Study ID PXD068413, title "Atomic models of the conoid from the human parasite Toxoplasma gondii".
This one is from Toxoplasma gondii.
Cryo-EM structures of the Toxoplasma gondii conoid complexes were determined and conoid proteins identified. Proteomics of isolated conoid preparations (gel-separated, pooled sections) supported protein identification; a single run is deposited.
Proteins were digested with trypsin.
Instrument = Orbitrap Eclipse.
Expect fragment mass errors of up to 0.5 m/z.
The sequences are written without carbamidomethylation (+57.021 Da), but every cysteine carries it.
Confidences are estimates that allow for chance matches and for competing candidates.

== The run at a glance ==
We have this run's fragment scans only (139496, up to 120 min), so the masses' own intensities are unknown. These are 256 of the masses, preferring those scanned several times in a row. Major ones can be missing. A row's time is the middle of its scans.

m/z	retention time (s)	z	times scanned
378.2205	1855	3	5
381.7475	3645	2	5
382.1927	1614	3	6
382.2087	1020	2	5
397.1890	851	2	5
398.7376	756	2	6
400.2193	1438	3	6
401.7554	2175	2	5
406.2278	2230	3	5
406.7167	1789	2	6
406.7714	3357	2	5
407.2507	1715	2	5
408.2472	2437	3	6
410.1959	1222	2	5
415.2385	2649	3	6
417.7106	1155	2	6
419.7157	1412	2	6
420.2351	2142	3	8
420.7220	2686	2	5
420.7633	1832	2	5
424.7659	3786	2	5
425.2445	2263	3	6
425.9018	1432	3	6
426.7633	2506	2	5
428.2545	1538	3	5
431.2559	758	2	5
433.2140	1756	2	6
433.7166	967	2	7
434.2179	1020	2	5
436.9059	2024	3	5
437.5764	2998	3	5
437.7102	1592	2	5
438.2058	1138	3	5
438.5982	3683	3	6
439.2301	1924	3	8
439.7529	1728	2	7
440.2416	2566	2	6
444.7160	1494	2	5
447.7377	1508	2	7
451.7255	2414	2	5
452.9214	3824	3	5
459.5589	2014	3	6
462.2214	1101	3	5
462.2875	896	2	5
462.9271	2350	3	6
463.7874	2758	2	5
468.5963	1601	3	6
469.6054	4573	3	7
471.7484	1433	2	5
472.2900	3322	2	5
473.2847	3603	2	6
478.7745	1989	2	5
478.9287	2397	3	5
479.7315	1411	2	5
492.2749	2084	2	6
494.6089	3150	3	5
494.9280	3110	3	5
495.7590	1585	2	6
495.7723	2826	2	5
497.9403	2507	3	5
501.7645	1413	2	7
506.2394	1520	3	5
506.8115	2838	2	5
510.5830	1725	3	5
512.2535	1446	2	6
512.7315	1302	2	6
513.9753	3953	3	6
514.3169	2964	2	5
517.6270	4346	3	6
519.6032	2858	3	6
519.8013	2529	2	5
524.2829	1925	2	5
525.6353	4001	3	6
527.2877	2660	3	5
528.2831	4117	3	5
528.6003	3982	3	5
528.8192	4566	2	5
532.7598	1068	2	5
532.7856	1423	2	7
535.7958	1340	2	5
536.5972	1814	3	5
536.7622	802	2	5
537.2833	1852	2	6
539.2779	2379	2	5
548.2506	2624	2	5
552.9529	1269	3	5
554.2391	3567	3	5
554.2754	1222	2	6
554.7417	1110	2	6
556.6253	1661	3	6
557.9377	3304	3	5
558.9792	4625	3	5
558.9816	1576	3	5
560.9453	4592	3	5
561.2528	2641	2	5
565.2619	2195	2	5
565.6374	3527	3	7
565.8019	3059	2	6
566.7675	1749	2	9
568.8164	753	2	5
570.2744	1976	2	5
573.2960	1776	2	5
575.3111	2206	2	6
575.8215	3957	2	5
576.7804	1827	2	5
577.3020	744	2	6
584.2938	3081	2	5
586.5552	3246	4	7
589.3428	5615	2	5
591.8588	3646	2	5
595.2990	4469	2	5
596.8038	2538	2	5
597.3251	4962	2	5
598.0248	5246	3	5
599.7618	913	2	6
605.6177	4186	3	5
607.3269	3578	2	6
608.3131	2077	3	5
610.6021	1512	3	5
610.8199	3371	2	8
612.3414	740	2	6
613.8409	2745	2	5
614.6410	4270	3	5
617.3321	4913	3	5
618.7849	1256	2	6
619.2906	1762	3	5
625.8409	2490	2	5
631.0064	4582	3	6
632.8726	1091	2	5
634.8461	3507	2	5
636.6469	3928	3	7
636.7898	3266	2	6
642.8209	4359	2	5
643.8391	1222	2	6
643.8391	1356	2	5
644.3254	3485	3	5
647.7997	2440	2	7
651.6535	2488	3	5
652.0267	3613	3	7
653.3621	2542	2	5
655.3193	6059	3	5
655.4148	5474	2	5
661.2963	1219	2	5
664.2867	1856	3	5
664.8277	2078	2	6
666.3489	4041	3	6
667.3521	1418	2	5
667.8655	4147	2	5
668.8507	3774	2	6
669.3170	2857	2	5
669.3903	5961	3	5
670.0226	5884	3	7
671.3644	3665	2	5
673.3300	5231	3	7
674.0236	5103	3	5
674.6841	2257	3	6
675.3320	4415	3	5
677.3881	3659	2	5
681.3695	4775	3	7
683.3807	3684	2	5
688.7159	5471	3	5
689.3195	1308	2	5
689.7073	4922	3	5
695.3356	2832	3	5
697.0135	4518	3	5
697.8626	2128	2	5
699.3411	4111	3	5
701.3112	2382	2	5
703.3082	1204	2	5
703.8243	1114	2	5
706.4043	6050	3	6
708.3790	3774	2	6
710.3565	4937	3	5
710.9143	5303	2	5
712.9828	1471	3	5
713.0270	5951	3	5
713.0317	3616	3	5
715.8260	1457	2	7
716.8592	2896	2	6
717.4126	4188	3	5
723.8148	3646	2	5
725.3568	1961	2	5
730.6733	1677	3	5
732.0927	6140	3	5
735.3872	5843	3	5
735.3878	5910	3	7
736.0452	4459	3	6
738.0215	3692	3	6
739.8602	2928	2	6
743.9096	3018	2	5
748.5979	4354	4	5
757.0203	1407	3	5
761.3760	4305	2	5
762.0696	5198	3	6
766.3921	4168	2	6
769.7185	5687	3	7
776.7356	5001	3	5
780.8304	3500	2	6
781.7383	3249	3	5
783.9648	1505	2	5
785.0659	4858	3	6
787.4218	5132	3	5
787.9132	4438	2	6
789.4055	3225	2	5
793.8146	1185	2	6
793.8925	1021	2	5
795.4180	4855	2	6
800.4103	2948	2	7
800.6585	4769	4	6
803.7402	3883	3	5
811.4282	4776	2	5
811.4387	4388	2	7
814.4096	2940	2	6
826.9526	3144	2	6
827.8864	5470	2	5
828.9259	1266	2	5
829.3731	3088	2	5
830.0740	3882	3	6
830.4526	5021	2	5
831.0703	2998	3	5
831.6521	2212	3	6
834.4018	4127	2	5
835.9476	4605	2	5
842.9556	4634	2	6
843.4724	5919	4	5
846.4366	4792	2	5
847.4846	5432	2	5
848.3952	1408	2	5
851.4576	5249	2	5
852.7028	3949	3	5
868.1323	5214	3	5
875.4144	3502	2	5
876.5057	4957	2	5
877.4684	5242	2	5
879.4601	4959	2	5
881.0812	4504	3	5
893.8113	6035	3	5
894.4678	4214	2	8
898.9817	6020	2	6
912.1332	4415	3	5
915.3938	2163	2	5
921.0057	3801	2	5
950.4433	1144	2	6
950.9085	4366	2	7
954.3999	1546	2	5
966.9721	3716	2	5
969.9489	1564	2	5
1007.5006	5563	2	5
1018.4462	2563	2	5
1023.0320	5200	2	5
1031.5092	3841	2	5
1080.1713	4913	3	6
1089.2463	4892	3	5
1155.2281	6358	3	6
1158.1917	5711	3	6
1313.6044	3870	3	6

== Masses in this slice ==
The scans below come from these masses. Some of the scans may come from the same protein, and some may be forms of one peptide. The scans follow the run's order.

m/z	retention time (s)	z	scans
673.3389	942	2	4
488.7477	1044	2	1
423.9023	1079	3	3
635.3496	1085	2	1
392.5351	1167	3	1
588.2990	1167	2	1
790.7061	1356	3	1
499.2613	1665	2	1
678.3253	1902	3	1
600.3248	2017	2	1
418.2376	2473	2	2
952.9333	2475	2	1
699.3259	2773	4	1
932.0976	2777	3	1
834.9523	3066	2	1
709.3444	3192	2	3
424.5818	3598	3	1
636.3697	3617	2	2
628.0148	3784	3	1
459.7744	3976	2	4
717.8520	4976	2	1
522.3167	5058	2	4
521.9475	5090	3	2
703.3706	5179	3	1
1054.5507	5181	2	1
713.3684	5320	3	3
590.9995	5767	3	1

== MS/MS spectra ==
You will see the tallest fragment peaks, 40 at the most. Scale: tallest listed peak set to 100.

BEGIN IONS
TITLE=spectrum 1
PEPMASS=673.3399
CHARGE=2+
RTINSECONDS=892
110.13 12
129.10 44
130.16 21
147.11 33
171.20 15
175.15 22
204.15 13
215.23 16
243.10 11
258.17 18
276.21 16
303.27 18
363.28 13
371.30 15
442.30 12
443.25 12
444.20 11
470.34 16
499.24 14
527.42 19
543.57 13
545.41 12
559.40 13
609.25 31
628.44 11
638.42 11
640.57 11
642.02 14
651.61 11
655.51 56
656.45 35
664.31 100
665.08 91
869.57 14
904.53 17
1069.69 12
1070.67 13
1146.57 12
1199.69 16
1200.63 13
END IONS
Interpretation: ELNDRLQNSEK
Confidence in the match: very strong, 99%
Protein: Apicomplexan specific coiled coil protein (TGME49_269330, A0A125YPX2)
Matched peaks: 129.10: y(1)-H2O; 147.11: y(1); 215.23: a(2); 243.10: b(2); 258.17: y(2)-H2O; 276.21: y(2); 303.27: y(5)^2+; 363.28: y(3); 371.30: b(6)^2+; 543.57: y(9)-H2O^2+; 609.25: y(10)^2+; 628.44: b(5); 664.31: parent-H2O^2+; 869.57: b(7); 1070.67: b(9); 1199.69: b(10); 1200.63: b(10) isotope

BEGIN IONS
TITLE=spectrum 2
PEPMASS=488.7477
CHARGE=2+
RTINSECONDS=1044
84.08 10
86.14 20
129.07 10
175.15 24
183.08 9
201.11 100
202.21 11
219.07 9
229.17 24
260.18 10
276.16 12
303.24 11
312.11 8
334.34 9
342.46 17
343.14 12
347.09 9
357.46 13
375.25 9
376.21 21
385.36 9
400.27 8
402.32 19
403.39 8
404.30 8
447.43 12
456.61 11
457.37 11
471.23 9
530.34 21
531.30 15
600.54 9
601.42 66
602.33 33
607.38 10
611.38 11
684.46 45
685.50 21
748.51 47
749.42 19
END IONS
Interpretation: DIM[+15.9949]AQVQR
Confidence in the match: very strong, 99%
Protein: Eukaryotic translation initiation factor 3 subunit H (TGME49_251500, A0A125YRK5)
Matched peaks: 86.14: Imm-L/I; 175.15: y(1); 201.11: a(2); 229.17: b(2); 303.24: y(2); 376.21: b(3); 402.32: y(3); 530.34: y(4); 601.42: y(5); 602.33: y(5) isotope; 748.51: y(6); 749.42: y(6) isotope

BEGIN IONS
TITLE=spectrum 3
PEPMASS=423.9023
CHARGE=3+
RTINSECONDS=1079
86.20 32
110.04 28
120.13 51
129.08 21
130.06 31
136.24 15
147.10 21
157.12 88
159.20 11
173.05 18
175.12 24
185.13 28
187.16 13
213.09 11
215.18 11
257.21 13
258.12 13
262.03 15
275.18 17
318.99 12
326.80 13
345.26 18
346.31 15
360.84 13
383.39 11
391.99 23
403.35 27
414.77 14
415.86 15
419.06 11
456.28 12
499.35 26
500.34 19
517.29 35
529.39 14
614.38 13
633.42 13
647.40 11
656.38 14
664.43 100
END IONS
Interpretation: RVEAAEPATLGR
Confidence in the match: very strong, 99%
Protein: Apicomplexan specific coiled coil protein (TGME49_269330, A0A125YPX2)
Matched peaks: 86.20: Imm-L/I; 129.08: a(1) or b(2)^2+; 157.12: y(1)-H2O; 175.12: y(1); 215.18: y(2)-NH3; 345.26: y(3); 456.28: b(4); 517.29: y(5); 614.38: y(6); 656.38: b(6)

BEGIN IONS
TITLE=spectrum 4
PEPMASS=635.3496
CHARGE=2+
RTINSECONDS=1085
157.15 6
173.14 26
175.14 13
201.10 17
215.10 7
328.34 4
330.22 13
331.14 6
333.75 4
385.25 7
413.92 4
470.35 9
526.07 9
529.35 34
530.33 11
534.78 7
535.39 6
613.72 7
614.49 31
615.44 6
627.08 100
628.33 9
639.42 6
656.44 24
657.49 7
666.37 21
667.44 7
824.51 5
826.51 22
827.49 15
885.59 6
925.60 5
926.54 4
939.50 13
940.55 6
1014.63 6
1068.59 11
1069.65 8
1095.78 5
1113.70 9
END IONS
The same neutral mass as scan 3, in a different charge state and at about the same time. The peaks in common include that scan's b(6), y(1) and y(6).
Interpretation: RVEAAEPATLGR
Confidence in the match: very strong, 99%
Protein: Apicomplexan specific coiled coil protein (TGME49_269330, A0A125YPX2)
Matched peaks: 157.15: y(1)-H2O; 175.14: y(1); 215.10: y(2)-NH3; 328.34: y(3)-NH3; 385.25: b(3); 614.49: y(6); 615.44: y(6) isotope; 639.42: b(6)-NH3; 656.44: b(6); 657.49: b(6) isotope; 824.51: b(8); 885.59: y(9); 925.60: b(9); 1014.63: y(10); 1113.70: y(11)

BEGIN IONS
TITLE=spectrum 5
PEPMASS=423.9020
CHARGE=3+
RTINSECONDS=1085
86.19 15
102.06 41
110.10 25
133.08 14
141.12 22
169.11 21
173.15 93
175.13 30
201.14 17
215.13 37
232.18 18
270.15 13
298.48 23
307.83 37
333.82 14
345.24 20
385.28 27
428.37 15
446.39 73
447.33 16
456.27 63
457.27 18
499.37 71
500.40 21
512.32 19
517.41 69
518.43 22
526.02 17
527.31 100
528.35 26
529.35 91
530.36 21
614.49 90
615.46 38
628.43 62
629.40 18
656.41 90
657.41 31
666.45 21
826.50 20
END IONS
Same neutral mass as scan 4, at another charge and at about the same time. The peaks in common include scan 4's b(3), b(6), y(1) and y(6).
Interpretation: RVEAAEPATLGR
Confidence in the match: very strong, 99%
Protein: Apicomplexan specific coiled coil protein (TGME49_269330, A0A125YPX2)
Matched peaks: 86.19: Imm-L/I; 173.15: y(3)^2+; 175.13: y(1); 215.13: y(2)-NH3; 232.18: y(2); 307.83: y(6)^2+; 345.24: y(3); 385.28: b(3); 428.37: y(4)-H2O or a(4); 446.39: y(4); 447.33: y(4) isotope; 456.27: b(4); 457.27: b(4) isotope; 517.41: y(5); 518.43: y(5) isotope; 527.31: b(5); 528.35: b(5) isotope; 614.49: y(6); 615.46: y(6) isotope; 656.41: b(6); 657.41: b(6) isotope

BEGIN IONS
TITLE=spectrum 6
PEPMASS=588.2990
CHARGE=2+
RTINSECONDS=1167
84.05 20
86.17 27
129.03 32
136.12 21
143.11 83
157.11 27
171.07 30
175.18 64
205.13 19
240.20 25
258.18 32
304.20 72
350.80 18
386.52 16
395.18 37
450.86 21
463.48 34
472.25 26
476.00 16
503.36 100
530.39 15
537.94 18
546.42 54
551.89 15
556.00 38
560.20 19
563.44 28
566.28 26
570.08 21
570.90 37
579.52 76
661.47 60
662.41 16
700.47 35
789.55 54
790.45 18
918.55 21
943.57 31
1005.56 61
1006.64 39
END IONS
Interpretation: GISEKDLEER
Confidence in the match: very strong, 99%
Protein: Eukaryotic translation initiation factor 3 subunit H (TGME49_251500, A0A125YRK5)
Matched peaks: 86.17: Imm-L/I; 143.11: a(2); 157.11: y(1)-H2O; 171.07: b(2); 175.18: y(1); 240.20: b(3)-H2O; 258.18: b(3); 304.20: y(2); 395.18: y(6)^2+; 450.86: y(7)-H2O^2+; 503.36: y(8)^2+; 546.42: y(4); 560.20: y(9)^2+; 579.52: parent-H2O^2+; 661.47: y(5); 662.41: y(5) isotope; 789.55: y(6); 790.45: y(6) isotope; 918.55: y(7); 1005.56: y(8); 1006.64: y(8) isotope

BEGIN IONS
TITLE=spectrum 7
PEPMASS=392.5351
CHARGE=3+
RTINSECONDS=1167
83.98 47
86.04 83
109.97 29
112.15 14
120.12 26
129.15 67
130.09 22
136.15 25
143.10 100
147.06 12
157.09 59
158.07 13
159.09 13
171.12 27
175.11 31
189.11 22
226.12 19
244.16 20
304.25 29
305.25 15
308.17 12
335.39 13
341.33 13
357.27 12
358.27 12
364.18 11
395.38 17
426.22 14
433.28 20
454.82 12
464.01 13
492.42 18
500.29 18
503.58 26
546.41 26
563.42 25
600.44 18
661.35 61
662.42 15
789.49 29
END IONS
Same neutral mass as scan 6, at another charge and at about the same time. The peaks in common include scan 6's b(2), y(1), y(2), y(4), y(5), y(6), y(6)^2+ and y(8)^2+.
Interpretation: GISEKDLEER
Confidence in the match: very strong, 99%
Protein: Eukaryotic translation initiation factor 3 subunit H (TGME49_251500, A0A125YRK5)
Matched peaks: 86.04: Imm-L/I; 143.10: a(2); 157.09: y(1)-H2O; 171.12: b(2); 175.11: y(1); 304.25: y(2); 395.38: y(6)^2+; 433.28: y(3); 492.42: b(9)-H2O^2+; 503.58: y(8)^2+; 546.41: y(4); 661.35: y(5); 662.42: y(5) isotope; 789.49: y(6)

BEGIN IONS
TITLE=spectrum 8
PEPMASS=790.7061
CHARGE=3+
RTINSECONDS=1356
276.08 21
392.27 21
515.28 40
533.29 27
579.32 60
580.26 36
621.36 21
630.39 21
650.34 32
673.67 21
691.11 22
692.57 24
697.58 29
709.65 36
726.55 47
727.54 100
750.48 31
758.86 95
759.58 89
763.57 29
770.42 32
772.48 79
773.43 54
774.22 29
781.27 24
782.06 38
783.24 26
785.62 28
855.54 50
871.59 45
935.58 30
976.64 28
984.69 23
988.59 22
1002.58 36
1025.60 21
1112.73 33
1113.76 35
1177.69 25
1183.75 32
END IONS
Interpretation: SRQENEDEAQASGLSAASQHVR
Confidence in the match: strong, 90%
Protein: Transmembrane protein (TGME49_219810, S8G8I6)
Matched peaks: 673.67: b(12)^2+; 697.58: y(6); 855.54: y(8); 935.58: y(18)^2+; 988.59: b(8); 1025.60: y(10); 1112.73: y(11); 1183.75: y(12)

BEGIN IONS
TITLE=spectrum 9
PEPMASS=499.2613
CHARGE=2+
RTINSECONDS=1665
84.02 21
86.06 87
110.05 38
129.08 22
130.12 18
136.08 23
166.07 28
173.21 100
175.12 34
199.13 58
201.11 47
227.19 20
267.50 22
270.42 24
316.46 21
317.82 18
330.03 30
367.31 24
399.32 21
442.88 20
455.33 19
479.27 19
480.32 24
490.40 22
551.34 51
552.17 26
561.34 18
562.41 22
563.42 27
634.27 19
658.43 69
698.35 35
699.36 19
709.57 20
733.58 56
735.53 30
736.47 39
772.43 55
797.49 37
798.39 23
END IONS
Interpretation: TVVM[+15.9949]AASFR
Confidence in the match: very strong, 99%
Protein: transaldolase (TGME49_229360, S8F088)
Matched peaks: 173.21: a(2); 175.12: y(1); 201.11: b(2); 399.32: y(7)^2+; 480.32: y(4); 490.40: parent-H2O^2+; 551.34: y(5); 561.34: a(6); 698.35: y(6); 699.36: y(6) isotope; 797.49: y(7); 798.39: y(7) isotope

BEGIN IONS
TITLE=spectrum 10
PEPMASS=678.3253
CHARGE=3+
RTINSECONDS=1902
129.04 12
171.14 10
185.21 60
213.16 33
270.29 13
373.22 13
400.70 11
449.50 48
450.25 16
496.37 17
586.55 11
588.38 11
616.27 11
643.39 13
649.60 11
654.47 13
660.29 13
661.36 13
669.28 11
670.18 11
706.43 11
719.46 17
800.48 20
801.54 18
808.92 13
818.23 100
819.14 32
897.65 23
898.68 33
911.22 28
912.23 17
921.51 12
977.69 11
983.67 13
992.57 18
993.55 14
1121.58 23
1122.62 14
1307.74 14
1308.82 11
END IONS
Interpretation: VLGEPTESVEASDAEDEKK
Confidence in the match: very strong, 99%
Protein: transaldolase (TGME49_229360, S8F088)
Matched peaks: 185.21: a(2); 213.16: b(2); 270.29: b(3); 496.37: b(5); 654.47: y(12)^2+; 719.46: y(6); 808.92: y(15)-H2O^2+; 818.23: y(15)^2+; 911.22: y(17)^2+; 921.51: y(8); 992.57: y(9); 993.55: y(9) isotope; 1121.58: y(10); 1122.62: y(10) isotope; 1307.74: y(12); 1308.82: y(12) isotope

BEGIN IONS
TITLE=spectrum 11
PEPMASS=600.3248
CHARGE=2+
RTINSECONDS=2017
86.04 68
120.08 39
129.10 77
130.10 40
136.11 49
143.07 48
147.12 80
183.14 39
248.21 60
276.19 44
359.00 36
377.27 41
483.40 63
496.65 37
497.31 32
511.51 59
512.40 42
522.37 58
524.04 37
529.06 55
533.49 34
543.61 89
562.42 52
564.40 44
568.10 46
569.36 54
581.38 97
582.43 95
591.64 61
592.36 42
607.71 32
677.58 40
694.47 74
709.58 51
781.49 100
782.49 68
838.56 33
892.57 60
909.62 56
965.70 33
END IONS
Interpretation: none found

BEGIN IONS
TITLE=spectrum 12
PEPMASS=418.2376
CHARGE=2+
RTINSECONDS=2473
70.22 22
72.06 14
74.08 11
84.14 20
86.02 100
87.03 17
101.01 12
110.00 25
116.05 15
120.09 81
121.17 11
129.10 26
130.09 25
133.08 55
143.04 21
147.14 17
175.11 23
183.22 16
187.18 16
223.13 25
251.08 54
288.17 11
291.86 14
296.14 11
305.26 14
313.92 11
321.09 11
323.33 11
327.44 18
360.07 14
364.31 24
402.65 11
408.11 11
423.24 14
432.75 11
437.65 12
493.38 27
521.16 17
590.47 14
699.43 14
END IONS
Interpretation: LHIEPLN
Confidence in the match: weak, 60%
Lower-ranked matches: anything else (weak, 40%)
Protein: Apicomplexan specific coiled coil protein (TGME49_269330, A0A125YPX2), if the peptide is right
Matched peaks: 70.22: Imm-P; 110.00: Imm-H; 116.05: y(1)-NH3; 133.08: y(1); 223.13: a(2); 251.08: b(2); 364.31: b(3); 493.38: b(4); 590.47: b(5)

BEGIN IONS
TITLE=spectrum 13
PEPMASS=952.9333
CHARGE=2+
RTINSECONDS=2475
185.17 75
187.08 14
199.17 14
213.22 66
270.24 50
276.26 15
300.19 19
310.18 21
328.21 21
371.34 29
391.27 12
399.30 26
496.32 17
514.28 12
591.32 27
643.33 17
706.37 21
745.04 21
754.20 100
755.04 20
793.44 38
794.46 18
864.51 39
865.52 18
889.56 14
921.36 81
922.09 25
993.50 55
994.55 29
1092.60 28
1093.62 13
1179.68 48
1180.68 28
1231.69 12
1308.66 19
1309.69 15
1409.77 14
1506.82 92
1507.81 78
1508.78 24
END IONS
Relative to scan 10, the neutral mass is about 128.10 Da lighter. Shared peaks include scan 10's b(2), b(3) and b(5). Moved by the same mass: that scan's y(6) to 591.32 (y(5) here), y(8) to 793.44 (y(7) here), y(9) to 864.51 (y(8) here), y(10) to 993.50 (y(9) here), y(12) to 1179.68 (y(11) here).
Interpretation: VLGEPTESVEASDAEDEK
Confidence in the match: very strong, 99%
Protein: transaldolase (TGME49_229360, S8F088)
Matched peaks: 185.17: a(2); 213.22: b(2); 270.24: b(3); 276.26: y(2); 371.34: a(4); 391.27: y(3); 399.30: b(4); 496.32: b(5); 591.32: y(5); 706.37: y(6); 745.04: y(14)-H2O^2+; 754.20: y(14)^2+; 793.44: y(7); 794.46: y(7) isotope; 864.51: y(8); 865.52: y(8) isotope; 993.50: y(9); 994.55: y(9) isotope; 1092.60: y(10); 1093.62: y(10) isotope; 1179.68: y(11); 1180.68: y(11) isotope; 1308.66: y(12); 1309.69: y(12) isotope; 1409.77: y(13); 1506.82: y(14); 1507.81: y(14) isotope

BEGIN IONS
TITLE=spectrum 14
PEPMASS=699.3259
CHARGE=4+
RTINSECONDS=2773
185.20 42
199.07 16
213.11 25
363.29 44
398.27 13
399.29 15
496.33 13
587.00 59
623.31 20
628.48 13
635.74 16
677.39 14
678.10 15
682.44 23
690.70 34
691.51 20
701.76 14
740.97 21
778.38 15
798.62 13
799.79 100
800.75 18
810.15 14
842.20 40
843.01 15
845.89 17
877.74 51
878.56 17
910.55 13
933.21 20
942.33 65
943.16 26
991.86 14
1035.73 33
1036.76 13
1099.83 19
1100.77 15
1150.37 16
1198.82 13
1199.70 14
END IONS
Compared with scan 10, this peptide measures about 761.32 Da heavier. Recurring here: that scan's b(2) and b(5). Shifted by that mass, divided by the ion's charge: scan 10's y(15)^2+ to 1198.82 (y(21)^2+ here).
Interpretation: VLGEPTESVEASDAEDEKKLEM[+15.9949]DEK
Confidence in the match: very strong, 99%
Protein: transaldolase (TGME49_229360, S8F088)
Matched peaks: 185.20: a(2); 213.11: b(2); 399.29: b(4); 496.33: b(5); 628.48: y(16)^3+; 690.70: y(18)^3+; 740.97: y(12)^2+; 798.62: y(13)^2+; 799.79: y(21)^3+; 842.20: y(14)^2+; 877.74: y(15)^2+; 942.33: y(16)^2+; 991.86: y(17)^2+; 1099.83: y(19)^2+; 1150.37: y(20)^2+; 1198.82: y(21)^2+; 1199.70: b(12)

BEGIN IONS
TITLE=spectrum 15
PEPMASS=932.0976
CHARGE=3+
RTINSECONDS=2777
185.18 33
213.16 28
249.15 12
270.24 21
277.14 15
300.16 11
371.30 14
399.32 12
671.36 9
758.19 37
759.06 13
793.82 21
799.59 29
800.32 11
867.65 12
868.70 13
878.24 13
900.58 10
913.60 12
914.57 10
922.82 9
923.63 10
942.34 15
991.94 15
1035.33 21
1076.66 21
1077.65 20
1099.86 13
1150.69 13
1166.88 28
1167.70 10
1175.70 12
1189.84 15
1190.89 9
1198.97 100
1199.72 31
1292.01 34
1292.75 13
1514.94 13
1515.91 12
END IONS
Same neutral mass as scan 14, at another charge and at about the same time. Recurring here: scan 14's b(2), b(4), b(12), y(16)^2+, y(17)^2+, y(19)^2+, y(21)^2+ and y(21)^3+.
Interpretation: VLGEPTESVEASDAEDEKKLEM[+15.9949]DEK
Confidence in the match: strong, 90%
Protein: transaldolase (TGME49_229360, S8F088)
Matched peaks: 185.18: a(2); 213.16: b(2); 270.24: b(3); 371.30: a(4); 399.32: b(4); 758.19: b(15)^2+; 799.59: y(21)^3+; 868.70: y(15)-H2O^2+; 942.34: y(16)^2+; 991.94: y(17)^2+; 1035.33: y(18)^2+; 1099.86: y(19)^2+; 1189.84: y(21)-H2O^2+; 1198.97: y(21)^2+; 1199.72: b(12); 1292.01: y(23)^2+; 1514.94: b(15); 1515.91: b(15) isotope

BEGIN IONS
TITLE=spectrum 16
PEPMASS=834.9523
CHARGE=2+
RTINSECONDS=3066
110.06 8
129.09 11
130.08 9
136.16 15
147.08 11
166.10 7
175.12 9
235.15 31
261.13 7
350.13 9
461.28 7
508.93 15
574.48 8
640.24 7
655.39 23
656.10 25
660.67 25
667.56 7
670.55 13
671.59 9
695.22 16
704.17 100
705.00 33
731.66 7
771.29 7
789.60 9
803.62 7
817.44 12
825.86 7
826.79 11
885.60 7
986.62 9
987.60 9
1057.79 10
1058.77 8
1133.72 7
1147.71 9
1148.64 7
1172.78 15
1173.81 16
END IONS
Interpretation: YVPHDATTNPSLLLK
Confidence in the match: very strong, 99%
Protein: transaldolase (TGME49_229360, S8F088)
Matched peaks: 110.06: Imm-H; 129.09: y(1)-H2O; 147.08: y(1); 235.15: a(2); 655.39: a(6) or y(12)^2+; 670.55: y(6); 695.22: y(13)-H2O^2+; 704.17: y(13)^2+; 986.62: y(9); 1057.79: y(10); 1058.77: y(10) isotope; 1172.78: y(11)

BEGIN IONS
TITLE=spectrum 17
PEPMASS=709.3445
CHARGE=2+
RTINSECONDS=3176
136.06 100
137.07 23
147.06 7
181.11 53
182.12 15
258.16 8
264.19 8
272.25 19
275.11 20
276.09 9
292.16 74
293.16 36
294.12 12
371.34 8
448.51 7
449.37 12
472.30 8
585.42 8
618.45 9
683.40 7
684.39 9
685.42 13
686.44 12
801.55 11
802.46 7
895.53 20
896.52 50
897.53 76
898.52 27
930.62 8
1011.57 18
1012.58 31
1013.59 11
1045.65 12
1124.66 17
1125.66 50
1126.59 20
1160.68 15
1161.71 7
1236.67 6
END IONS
Interpretation: SGLDDEDTLTVPR
Confidence in the match: strong, 90%
Protein: Apicomplexan specific coiled coil protein (TGME49_269330, A0A125YPX2)
Matched peaks: 258.16: b(3); 272.25: y(2); 371.34: y(3); 472.30: y(4); 585.42: y(5); 801.55: y(7); 802.46: y(7) isotope; 930.62: y(8); 1045.65: y(9); 1160.68: y(10); 1161.71: y(10) isotope

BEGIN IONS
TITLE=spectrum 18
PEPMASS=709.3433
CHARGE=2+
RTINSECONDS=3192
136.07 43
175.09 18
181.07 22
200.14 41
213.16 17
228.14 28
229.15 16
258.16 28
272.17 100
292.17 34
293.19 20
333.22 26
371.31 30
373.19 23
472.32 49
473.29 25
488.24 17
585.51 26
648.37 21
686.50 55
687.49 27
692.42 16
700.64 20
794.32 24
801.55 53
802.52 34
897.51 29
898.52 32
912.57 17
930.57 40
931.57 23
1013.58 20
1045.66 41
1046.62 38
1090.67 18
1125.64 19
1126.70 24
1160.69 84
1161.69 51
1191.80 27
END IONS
Same precursor as scan 17 and at about the same time. Recurring here: that scan's y(2), y(3), y(4), y(5), y(7), y(8), y(9) and y(10).
Interpretation: SGLDDEDTLTVPR
Confidence in the match: very strong, 99%
Protein: Apicomplexan specific coiled coil protein (TGME49_269330, A0A125YPX2)
Matched peaks: 175.09: y(1); 258.16: b(3); 272.17: y(2); 371.31: y(3); 373.19: b(4); 472.32: y(4); 488.24: b(5); 585.51: y(5); 686.50: y(6); 687.49: y(6) isotope; 700.64: parent-H2O^2+; 801.55: y(7); 802.52: y(7) isotope; 912.57: y(8)-H2O; 930.57: y(8); 931.57: y(8) isotope; 1045.66: y(9); 1160.69: y(10); 1161.69: y(10) isotope

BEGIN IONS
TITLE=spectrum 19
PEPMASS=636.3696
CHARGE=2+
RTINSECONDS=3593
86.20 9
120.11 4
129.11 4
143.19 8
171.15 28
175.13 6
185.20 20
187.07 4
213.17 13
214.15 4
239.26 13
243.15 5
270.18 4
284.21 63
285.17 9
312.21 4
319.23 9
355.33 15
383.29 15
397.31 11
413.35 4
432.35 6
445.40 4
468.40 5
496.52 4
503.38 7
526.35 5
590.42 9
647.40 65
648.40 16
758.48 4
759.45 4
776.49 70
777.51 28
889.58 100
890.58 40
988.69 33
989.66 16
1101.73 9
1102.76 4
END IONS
Interpretation: VALVLEGSAIGSR
Confidence in the match: very strong, 99%
Protein: Apicomplexan specific coiled coil protein (TGME49_269330, A0A125YPX2)
Matched peaks: 86.20: Imm-L/I; 143.19: a(2); 171.15: b(2); 175.13: y(1); 284.21: b(3); 319.23: y(3); 355.33: a(4); 383.29: b(4); 432.35: y(4); 445.40: y(9)^2+; 468.40: a(5); 496.52: b(5); 503.38: y(5); 590.42: y(6); 647.40: y(7); 648.40: y(7) isotope; 758.48: y(8)-H2O; 776.49: y(8); 777.51: y(8) isotope; 889.58: y(9); 890.58: y(9) isotope; 988.69: y(10); 989.66: y(10) isotope; 1101.73: y(11); 1102.76: y(11) isotope

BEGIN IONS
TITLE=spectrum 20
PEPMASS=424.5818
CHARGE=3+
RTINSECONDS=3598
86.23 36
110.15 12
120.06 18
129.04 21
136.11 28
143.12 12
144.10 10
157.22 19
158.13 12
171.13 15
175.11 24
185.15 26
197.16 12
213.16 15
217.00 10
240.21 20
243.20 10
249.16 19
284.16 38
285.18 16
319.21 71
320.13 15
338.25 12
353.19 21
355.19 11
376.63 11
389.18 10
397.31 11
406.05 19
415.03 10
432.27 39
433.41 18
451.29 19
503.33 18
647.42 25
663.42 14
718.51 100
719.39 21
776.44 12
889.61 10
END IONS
Same neutral mass as scan 19, at another charge and at about the same time. The peaks in common include that scan's b(3), y(1), y(3), y(4), y(5), y(7), y(8) and y(9).
Interpretation: VALVLEGSAIGSR
Confidence in the match: very strong, 99%
Protein: Apicomplexan specific coiled coil protein (TGME49_269330, A0A125YPX2)
Matched peaks: 86.23: Imm-L/I; 143.12: a(2); 157.22: y(1)-H2O; 171.13: b(2); 175.11: y(1); 284.16: b(3); 319.21: y(3); 389.18: y(8)^2+; 432.27: y(4); 503.33: y(5); 647.42: y(7); 776.44: y(8); 889.61: y(9)

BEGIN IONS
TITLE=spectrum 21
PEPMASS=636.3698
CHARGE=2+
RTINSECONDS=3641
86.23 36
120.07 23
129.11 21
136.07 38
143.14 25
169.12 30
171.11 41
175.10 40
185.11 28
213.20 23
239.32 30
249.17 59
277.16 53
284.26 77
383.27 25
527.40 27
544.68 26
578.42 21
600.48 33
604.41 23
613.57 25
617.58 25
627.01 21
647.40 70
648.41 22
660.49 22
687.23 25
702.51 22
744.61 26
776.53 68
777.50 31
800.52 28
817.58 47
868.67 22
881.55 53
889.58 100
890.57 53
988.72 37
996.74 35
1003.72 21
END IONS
Same precursor as scan 19. Shared peaks include that scan's b(2), b(3), b(4), y(1), y(7), y(8), y(9) and y(10).
Interpretation: VALVLEGSAIGSR
Confidence in the match: very strong, 99%
Protein: Apicomplexan specific coiled coil protein (TGME49_269330, A0A125YPX2)
Matched peaks: 86.23: Imm-L/I; 143.14: a(2); 171.11: b(2); 175.10: y(1); 284.26: b(3); 383.27: b(4); 647.40: y(7); 648.41: y(7) isotope; 776.53: y(8); 777.50: y(8) isotope; 889.58: y(9); 890.57: y(9) isotope; 988.72: y(10)

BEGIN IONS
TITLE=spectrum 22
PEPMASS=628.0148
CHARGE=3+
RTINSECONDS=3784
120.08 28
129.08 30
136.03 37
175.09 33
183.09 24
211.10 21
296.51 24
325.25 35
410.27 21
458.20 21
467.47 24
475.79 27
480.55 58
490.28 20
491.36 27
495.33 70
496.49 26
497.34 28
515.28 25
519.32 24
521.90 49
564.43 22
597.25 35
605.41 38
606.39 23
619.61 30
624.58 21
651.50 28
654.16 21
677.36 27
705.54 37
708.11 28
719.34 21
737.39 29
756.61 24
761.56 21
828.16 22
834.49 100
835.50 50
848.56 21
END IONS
Interpretation: RPAAVPLNASAPLSFASGR
Confidence in the match: very strong, 99%
Protein: Phosphatidylinositol 3-and 4-kinase (TGME49_215700, S8EZ97)
Matched peaks: 120.08: Imm-F; 129.08: a(1); 175.09: y(1); 325.25: b(3); 410.27: b(8)^2+; 495.33: b(5); 496.49: b(5) isotope; 519.32: y(5)-H2O; 564.43: a(6) or b(12)-H2O^2+; 705.54: b(7); 719.34: y(7)-H2O; 737.39: y(7); 834.49: y(8); 835.50: y(8) isotope

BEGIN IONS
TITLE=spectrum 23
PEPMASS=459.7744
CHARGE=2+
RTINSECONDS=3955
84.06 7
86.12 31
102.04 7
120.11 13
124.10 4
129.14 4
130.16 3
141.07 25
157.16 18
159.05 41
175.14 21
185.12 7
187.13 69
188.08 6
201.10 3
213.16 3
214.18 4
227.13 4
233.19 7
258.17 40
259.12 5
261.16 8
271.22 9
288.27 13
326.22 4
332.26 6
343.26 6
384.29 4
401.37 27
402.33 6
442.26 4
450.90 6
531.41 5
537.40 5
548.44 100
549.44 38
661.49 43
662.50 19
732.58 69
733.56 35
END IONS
Interpretation: GEALFILR
Confidence in the match: very strong, 99%
Protein: Apicomplexan specific coiled coil protein (TGME49_269330, A0A125YPX2)
Matched peaks: 86.12: Imm-L/I; 120.11: Imm-F; 157.16: y(1)-H2O; 159.05: a(2); 175.14: y(1); 187.13: b(2); 258.17: b(3); 271.22: y(2)-NH3; 288.27: y(2); 343.26: a(4); 384.29: y(3)-NH3; 401.37: y(3); 402.33: y(3) isotope; 450.90: parent-H2O^2+; 531.41: y(4)-NH3; 548.44: y(4); 549.44: y(4) isotope; 661.49: y(5); 662.50: y(5) isotope; 732.58: y(6); 733.56: y(6) isotope

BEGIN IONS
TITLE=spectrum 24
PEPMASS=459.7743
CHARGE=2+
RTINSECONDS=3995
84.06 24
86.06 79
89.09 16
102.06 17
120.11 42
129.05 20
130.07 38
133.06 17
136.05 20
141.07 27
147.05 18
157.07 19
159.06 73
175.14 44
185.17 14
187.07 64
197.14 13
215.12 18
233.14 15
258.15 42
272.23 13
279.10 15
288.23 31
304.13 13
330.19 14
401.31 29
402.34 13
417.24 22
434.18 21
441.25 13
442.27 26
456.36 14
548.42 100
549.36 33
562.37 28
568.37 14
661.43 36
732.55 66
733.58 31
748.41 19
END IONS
The same precursor as scan 23. The peaks in common include scan 23's b(2), b(3), y(1), y(2), y(3), y(4), y(5) and y(6).
Interpretation: GEALFILR
Confidence in the match: very strong, 99%
Protein: Apicomplexan specific coiled coil protein (TGME49_269330, A0A125YPX2)
Matched peaks: 86.06: Imm-L/I; 120.11: Imm-F; 157.07: y(1)-H2O; 159.06: a(2); 175.14: y(1); 187.07: b(2); 258.15: b(3); 288.23: y(2); 401.31: y(3); 548.42: y(4); 549.36: y(4) isotope; 661.43: y(5); 732.55: y(6); 733.58: y(6) isotope

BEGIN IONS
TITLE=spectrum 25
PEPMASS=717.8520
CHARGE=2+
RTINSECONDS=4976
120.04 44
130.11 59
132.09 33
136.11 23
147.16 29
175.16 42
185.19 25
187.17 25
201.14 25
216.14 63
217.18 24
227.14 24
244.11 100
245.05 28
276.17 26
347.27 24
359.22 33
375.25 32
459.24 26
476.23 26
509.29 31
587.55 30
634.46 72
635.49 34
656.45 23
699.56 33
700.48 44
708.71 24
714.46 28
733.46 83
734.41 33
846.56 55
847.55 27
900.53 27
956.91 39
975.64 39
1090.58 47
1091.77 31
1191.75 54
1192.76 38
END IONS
Interpretation: GWTDELVCVVEK
Confidence in the match: very strong, 99%
Protein: Uncharacterized protein (TGRH88_028420, A0A7J6K6U0)
Matched peaks: 147.16: y(1); 216.14: a(2); 227.14: b(2)-NH3; 244.11: b(2); 276.17: y(2); 375.25: y(3); 587.55: y(10)-H2O^2+; 634.46: y(5); 635.49: y(5) isotope; 708.71: parent-H2O^2+; 733.46: y(6); 734.41: y(6) isotope; 846.56: y(7); 847.55: y(7) isotope; 975.64: y(8); 1090.58: y(9); 1091.77: y(9) isotope; 1191.75: y(10); 1192.76: y(10) isotope

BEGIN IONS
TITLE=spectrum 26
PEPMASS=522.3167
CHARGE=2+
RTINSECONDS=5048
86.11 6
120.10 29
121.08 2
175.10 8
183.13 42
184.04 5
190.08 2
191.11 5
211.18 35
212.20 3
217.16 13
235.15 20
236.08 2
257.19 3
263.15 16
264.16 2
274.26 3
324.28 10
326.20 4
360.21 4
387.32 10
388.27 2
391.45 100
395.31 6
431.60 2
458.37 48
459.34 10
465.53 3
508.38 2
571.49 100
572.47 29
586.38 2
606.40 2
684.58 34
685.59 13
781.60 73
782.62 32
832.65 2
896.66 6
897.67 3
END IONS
Interpretation: FDPLLAIVR
Confidence in the match: very strong, 99%
Protein: Apicomplexan specific coiled coil protein (TGME49_269330, A0A125YPX2)
Matched peaks: 86.11: Imm-L/I; 175.10: y(1); 235.15: a(2); 257.19: y(2)-NH3; 263.15: b(2); 274.26: y(2); 360.21: b(3); 387.32: y(3); 388.27: y(3) isotope; 391.45: y(7)^2+; 458.37: y(4); 459.34: y(4) isotope; 571.49: y(5); 572.47: y(5) isotope; 586.38: b(5); 684.58: y(6); 685.59: y(6) isotope; 781.60: y(7); 782.62: y(7) isotope; 896.66: y(8); 897.67: y(8) isotope

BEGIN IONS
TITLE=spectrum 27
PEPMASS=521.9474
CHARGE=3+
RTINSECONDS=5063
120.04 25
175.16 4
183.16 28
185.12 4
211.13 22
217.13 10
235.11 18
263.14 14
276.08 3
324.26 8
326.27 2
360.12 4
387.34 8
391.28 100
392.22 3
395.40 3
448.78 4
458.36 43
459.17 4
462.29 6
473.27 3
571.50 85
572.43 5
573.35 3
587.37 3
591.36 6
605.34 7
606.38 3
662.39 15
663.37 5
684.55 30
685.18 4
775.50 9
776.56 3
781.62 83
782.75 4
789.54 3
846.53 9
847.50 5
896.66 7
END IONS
Interpretation: LESQFLALAESVEK
Confidence in the match: very strong, 99%
Protein: Apicomplexan specific coiled coil protein (TGME49_269330, A0A125YPX2)
Matched peaks: 120.04: Imm-F; 276.08: y(2); 395.40: b(7)^2+; 458.36: b(4); 459.17: b(4) isotope; 462.29: y(4); 587.37: b(5)-H2O; 591.36: y(5); 605.34: b(5); 606.38: b(5) isotope; 662.39: y(6); 663.37: y(6) isotope; 775.50: y(7); 776.56: y(7) isotope; 789.54: b(7); 846.53: y(8); 847.50: y(8) isotope

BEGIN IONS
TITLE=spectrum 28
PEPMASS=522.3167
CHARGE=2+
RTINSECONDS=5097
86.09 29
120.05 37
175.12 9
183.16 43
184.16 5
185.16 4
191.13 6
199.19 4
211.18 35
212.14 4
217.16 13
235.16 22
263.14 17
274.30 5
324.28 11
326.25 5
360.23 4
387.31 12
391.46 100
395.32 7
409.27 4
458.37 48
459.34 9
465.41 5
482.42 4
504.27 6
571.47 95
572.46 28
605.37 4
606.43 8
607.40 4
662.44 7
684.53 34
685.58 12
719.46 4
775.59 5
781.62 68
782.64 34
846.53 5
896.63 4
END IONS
Same precursor as scan 26. The peaks in common include scan 26's y(2), y(3), y(4), y(5), y(6), y(7), y(7)^2+ and y(8).
Interpretation: FDPLLAIVR
Confidence in the match: very strong, 99%
Protein: Apicomplexan specific coiled coil protein (TGME49_269330, A0A125YPX2)
Matched peaks: 86.09: Imm-L/I; 175.12: y(1); 235.16: a(2); 263.14: b(2); 274.30: y(2); 360.23: b(3); 387.31: y(3); 391.46: y(7)^2+; 458.37: y(4); 459.34: y(4) isotope; 571.47: y(5); 572.46: y(5) isotope; 684.53: y(6); 685.58: y(6) isotope; 781.62: y(7); 782.64: y(7) isotope; 896.63: y(8)

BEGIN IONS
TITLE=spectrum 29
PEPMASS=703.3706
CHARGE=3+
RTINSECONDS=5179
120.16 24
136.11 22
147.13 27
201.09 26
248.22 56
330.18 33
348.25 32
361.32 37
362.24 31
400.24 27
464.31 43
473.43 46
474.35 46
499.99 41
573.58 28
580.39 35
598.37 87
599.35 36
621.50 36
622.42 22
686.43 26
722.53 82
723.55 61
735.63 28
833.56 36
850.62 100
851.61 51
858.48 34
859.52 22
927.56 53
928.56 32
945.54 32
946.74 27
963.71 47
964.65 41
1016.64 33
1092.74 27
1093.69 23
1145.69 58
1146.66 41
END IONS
Interpretation: TPSNPTPYSAELQTFLITK
Confidence in the match: strong, 90%
Lower-ranked matches: PTSNPTPYSAELQTFLITK (very weak, 5%)
These differ by one swap of neighbours.
Protein: Apicomplexan specific coiled coil protein (TGME49_269330, A0A125YPX2)
Matched peaks under the best match: 120.16: Imm-F; 136.11: Imm-Y; 147.13: y(1); 248.22: y(2); 361.32: y(3); 400.24: b(4); 464.31: b(9)-H2O^2+; 473.43: b(9)^2+; 499.99: b(10)-H2O^2+; 573.58: b(11)^2+ or y(10)-H2O^2+; 580.39: b(6)-H2O; 598.37: b(6); 599.35: b(6) isotope; 621.50: y(5); 722.53: y(6); 735.63: b(14)-H2O^2+; 850.62: y(7); 851.61: y(7) isotope; 858.48: b(8); 859.52: b(8) isotope; 945.54: b(9); 963.71: y(8); 1016.64: b(10); 1092.74: y(9); 1093.69: y(9) isotope; 1145.69: b(11); 1146.66: b(11) isotope

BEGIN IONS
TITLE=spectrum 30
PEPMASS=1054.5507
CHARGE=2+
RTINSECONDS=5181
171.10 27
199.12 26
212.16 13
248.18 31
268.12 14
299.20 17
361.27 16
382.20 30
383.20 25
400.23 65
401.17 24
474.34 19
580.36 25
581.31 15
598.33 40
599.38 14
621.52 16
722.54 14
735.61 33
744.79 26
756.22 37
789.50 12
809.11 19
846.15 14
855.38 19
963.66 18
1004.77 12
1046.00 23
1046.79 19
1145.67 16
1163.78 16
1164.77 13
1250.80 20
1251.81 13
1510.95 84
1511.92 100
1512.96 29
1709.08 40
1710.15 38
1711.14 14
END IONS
Same neutral mass as scan 29, in a different charge state and at about the same time. Shared peaks include that scan's b(4), b(6), y(2), y(3), y(5), y(6) and y(8).
Interpretation: TPSNPTPYSAELQTFLITK
Confidence in the match: very strong, 99%
Protein: Apicomplexan specific coiled coil protein (TGME49_269330, A0A125YPX2)
Matched peaks: 171.10: a(2); 199.12: b(2); 248.18: y(2); 268.12: b(3)-H2O; 361.27: y(3); 382.20: b(4)-H2O; 400.23: b(4); 401.17: b(4) isotope; 474.34: y(4); 580.36: b(6)-H2O; 598.33: b(6); 599.38: b(6) isotope; 621.52: y(5); 722.54: y(6); 756.22: y(13)^2+; 846.15: y(15)-H2O^2+; 855.38: y(15)^2+; 963.66: y(8); 1145.67: y(10)-H2O or b(11); 1163.78: y(10); 1164.77: y(10) isotope; 1250.80: y(11); 1251.81: y(11) isotope; 1510.95: y(13); 1709.08: y(15); 1710.15: y(15) isotope

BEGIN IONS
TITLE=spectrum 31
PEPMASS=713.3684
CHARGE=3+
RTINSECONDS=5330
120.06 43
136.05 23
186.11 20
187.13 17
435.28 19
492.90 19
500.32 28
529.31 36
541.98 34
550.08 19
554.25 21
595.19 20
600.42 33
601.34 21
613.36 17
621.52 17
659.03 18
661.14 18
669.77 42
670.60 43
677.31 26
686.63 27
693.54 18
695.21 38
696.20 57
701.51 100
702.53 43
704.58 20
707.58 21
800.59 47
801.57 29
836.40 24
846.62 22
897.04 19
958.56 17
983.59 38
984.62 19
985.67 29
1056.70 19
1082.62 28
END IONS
Interpretation: YPSSAGGSEFVANAVTAGLALR
Confidence in the match: strong, 90%
Protein: Transmembrane protein (TGME49_219810, S8G8I6)
Matched peaks: 120.06: Imm-F; 435.28: b(4); 529.31: y(5) or y(11)^2+; 541.98: b(11)^2+; 600.42: y(6); 661.14: b(14)-H2O^2+; 669.77: b(14)^2+; 701.51: y(7); 702.53: y(7) isotope; 800.59: y(8); 801.57: y(8) isotope; 836.40: b(9); 983.59: b(10); 984.62: b(10) isotope; 985.67: y(10); 1056.70: y(11); 1082.62: b(11)

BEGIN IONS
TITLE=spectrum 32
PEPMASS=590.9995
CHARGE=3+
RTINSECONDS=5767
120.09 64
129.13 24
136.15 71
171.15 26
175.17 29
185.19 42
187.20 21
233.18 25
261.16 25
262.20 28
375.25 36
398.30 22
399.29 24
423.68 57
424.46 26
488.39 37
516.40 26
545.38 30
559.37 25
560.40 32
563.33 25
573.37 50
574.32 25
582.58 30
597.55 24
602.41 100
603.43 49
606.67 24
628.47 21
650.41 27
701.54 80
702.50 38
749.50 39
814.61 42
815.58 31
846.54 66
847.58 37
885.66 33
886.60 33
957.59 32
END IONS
Interpretation: LGEPYPGTAALVNLLSR
Confidence in the match: very strong, 99%
Protein: Transmembrane protein (TGME49_219810, S8G8I6)
Matched peaks: 136.15: Imm-Y; 171.15: b(2); 175.17: y(1); 262.20: y(2); 375.25: y(3); 399.29: b(8)-H2O^2+; 488.39: y(4); 560.40: b(5); 597.55: y(12)-H2O^2+; 602.41: y(5); 603.43: y(5) isotope; 606.67: y(12)^2+; 701.54: y(6); 702.50: y(6) isotope; 814.61: y(7); 885.66: y(8); 886.60: b(9); 957.59: b(10)

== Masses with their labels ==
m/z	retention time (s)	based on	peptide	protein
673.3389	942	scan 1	ELNDRLQNSEK	Apicomplexan specific coiled coil protein (A0A125YPX2)
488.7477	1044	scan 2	DIM[+15.9949]AQVQR	Eukaryotic translation initiation factor 3 subunit H (A0A125YRK5)
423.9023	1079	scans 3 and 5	RVEAAEPATLGR	Apicomplexan specific coiled coil protein (A0A125YPX2)
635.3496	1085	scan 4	RVEAAEPATLGR	Apicomplexan specific coiled coil protein (A0A125YPX2)
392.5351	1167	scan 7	GISEKDLEER	Eukaryotic translation initiation factor 3 subunit H (A0A125YRK5)
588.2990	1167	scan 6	GISEKDLEER	Eukaryotic translation initiation factor 3 subunit H (A0A125YRK5)
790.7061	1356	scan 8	SRQENEDEAQASGLSAASQHVR	Transmembrane protein (S8G8I6)
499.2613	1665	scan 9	TVVM[+15.9949]AASFR	transaldolase (S8F088)
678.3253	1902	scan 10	VLGEPTESVEASDAEDEKK	transaldolase (S8F088)
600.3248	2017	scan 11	unassigned	-
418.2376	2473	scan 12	LHIEPLN (uncertain)	Apicomplexan specific coiled coil protein (A0A125YPX2), if the peptide is right
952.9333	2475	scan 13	VLGEPTESVEASDAEDEK	transaldolase (S8F088)
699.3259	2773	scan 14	VLGEPTESVEASDAEDEKKLEM[+15.9949]DEK	transaldolase (S8F088)
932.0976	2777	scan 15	VLGEPTESVEASDAEDEKKLEM[+15.9949]DEK	transaldolase (S8F088)
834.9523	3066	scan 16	YVPHDATTNPSLLLK	transaldolase (S8F088)
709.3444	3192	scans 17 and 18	SGLDDEDTLTVPR	Apicomplexan specific coiled coil protein (A0A125YPX2)
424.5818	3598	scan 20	VALVLEGSAIGSR	Apicomplexan specific coiled coil protein (A0A125YPX2)
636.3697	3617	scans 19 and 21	VALVLEGSAIGSR	Apicomplexan specific coiled coil protein (A0A125YPX2)
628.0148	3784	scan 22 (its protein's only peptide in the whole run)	RPAAVPLNASAPLSFASGR	Phosphatidylinositol 3-and 4-kinase (S8EZ97) (rests on one peptide)
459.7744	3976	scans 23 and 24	GEALFILR	Apicomplexan specific coiled coil protein (A0A125YPX2)
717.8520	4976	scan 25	GWTDELVCVVEK	Uncharacterized protein (A0A7J6K6U0)
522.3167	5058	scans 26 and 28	FDPLLAIVR	Apicomplexan specific coiled coil protein (A0A125YPX2)
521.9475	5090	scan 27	LESQFLALAESVEK	Apicomplexan specific coiled coil protein (A0A125YPX2)
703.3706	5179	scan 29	TPSNPTPYSAELQTFLITK	Apicomplexan specific coiled coil protein (A0A125YPX2)
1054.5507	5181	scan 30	TPSNPTPYSAELQTFLITK	Apicomplexan specific coiled coil protein (A0A125YPX2)
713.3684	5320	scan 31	YPSSAGGSEFVANAVTAGLALR	Transmembrane protein (S8G8I6)
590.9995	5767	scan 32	LGEPYPGTAALVNLLSR	Transmembrane protein (S8G8I6)

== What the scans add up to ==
- Scans 1, 3, 4, 5, 17, 18, 19, 20, 21, 23, 24, 26, 27, 28, 29 and 30: 8 peptides of Apicomplexan specific coiled coil protein (TGME49_269330, A0A125YPX2). These scans cover residues 6-44, 56-69, 76-88, 178-185 and 216-240 of its 254 residues. Scan 12 may belong here too.
- Scans 2, 6 and 7: 2 peptides of Eukaryotic translation initiation factor 3 subunit H (TGME49_251500, A0A125YRK5). These scans cover residues 302-309 and 312-321 of its 600 residues.
- Scans 8, 31 and 32: 3 peptides of Transmembrane protein (TGME49_219810, S8G8I6). These scans cover residues 169-185, 657-678 and 690-711 of its 966 residues.
- Scans 9, 10, 13, 14, 15 and 16: 5 peptides of transaldolase (TGME49_229360, S8F088). These scans cover residues 238-252, 443-451 and 485-509 of its 550 residues.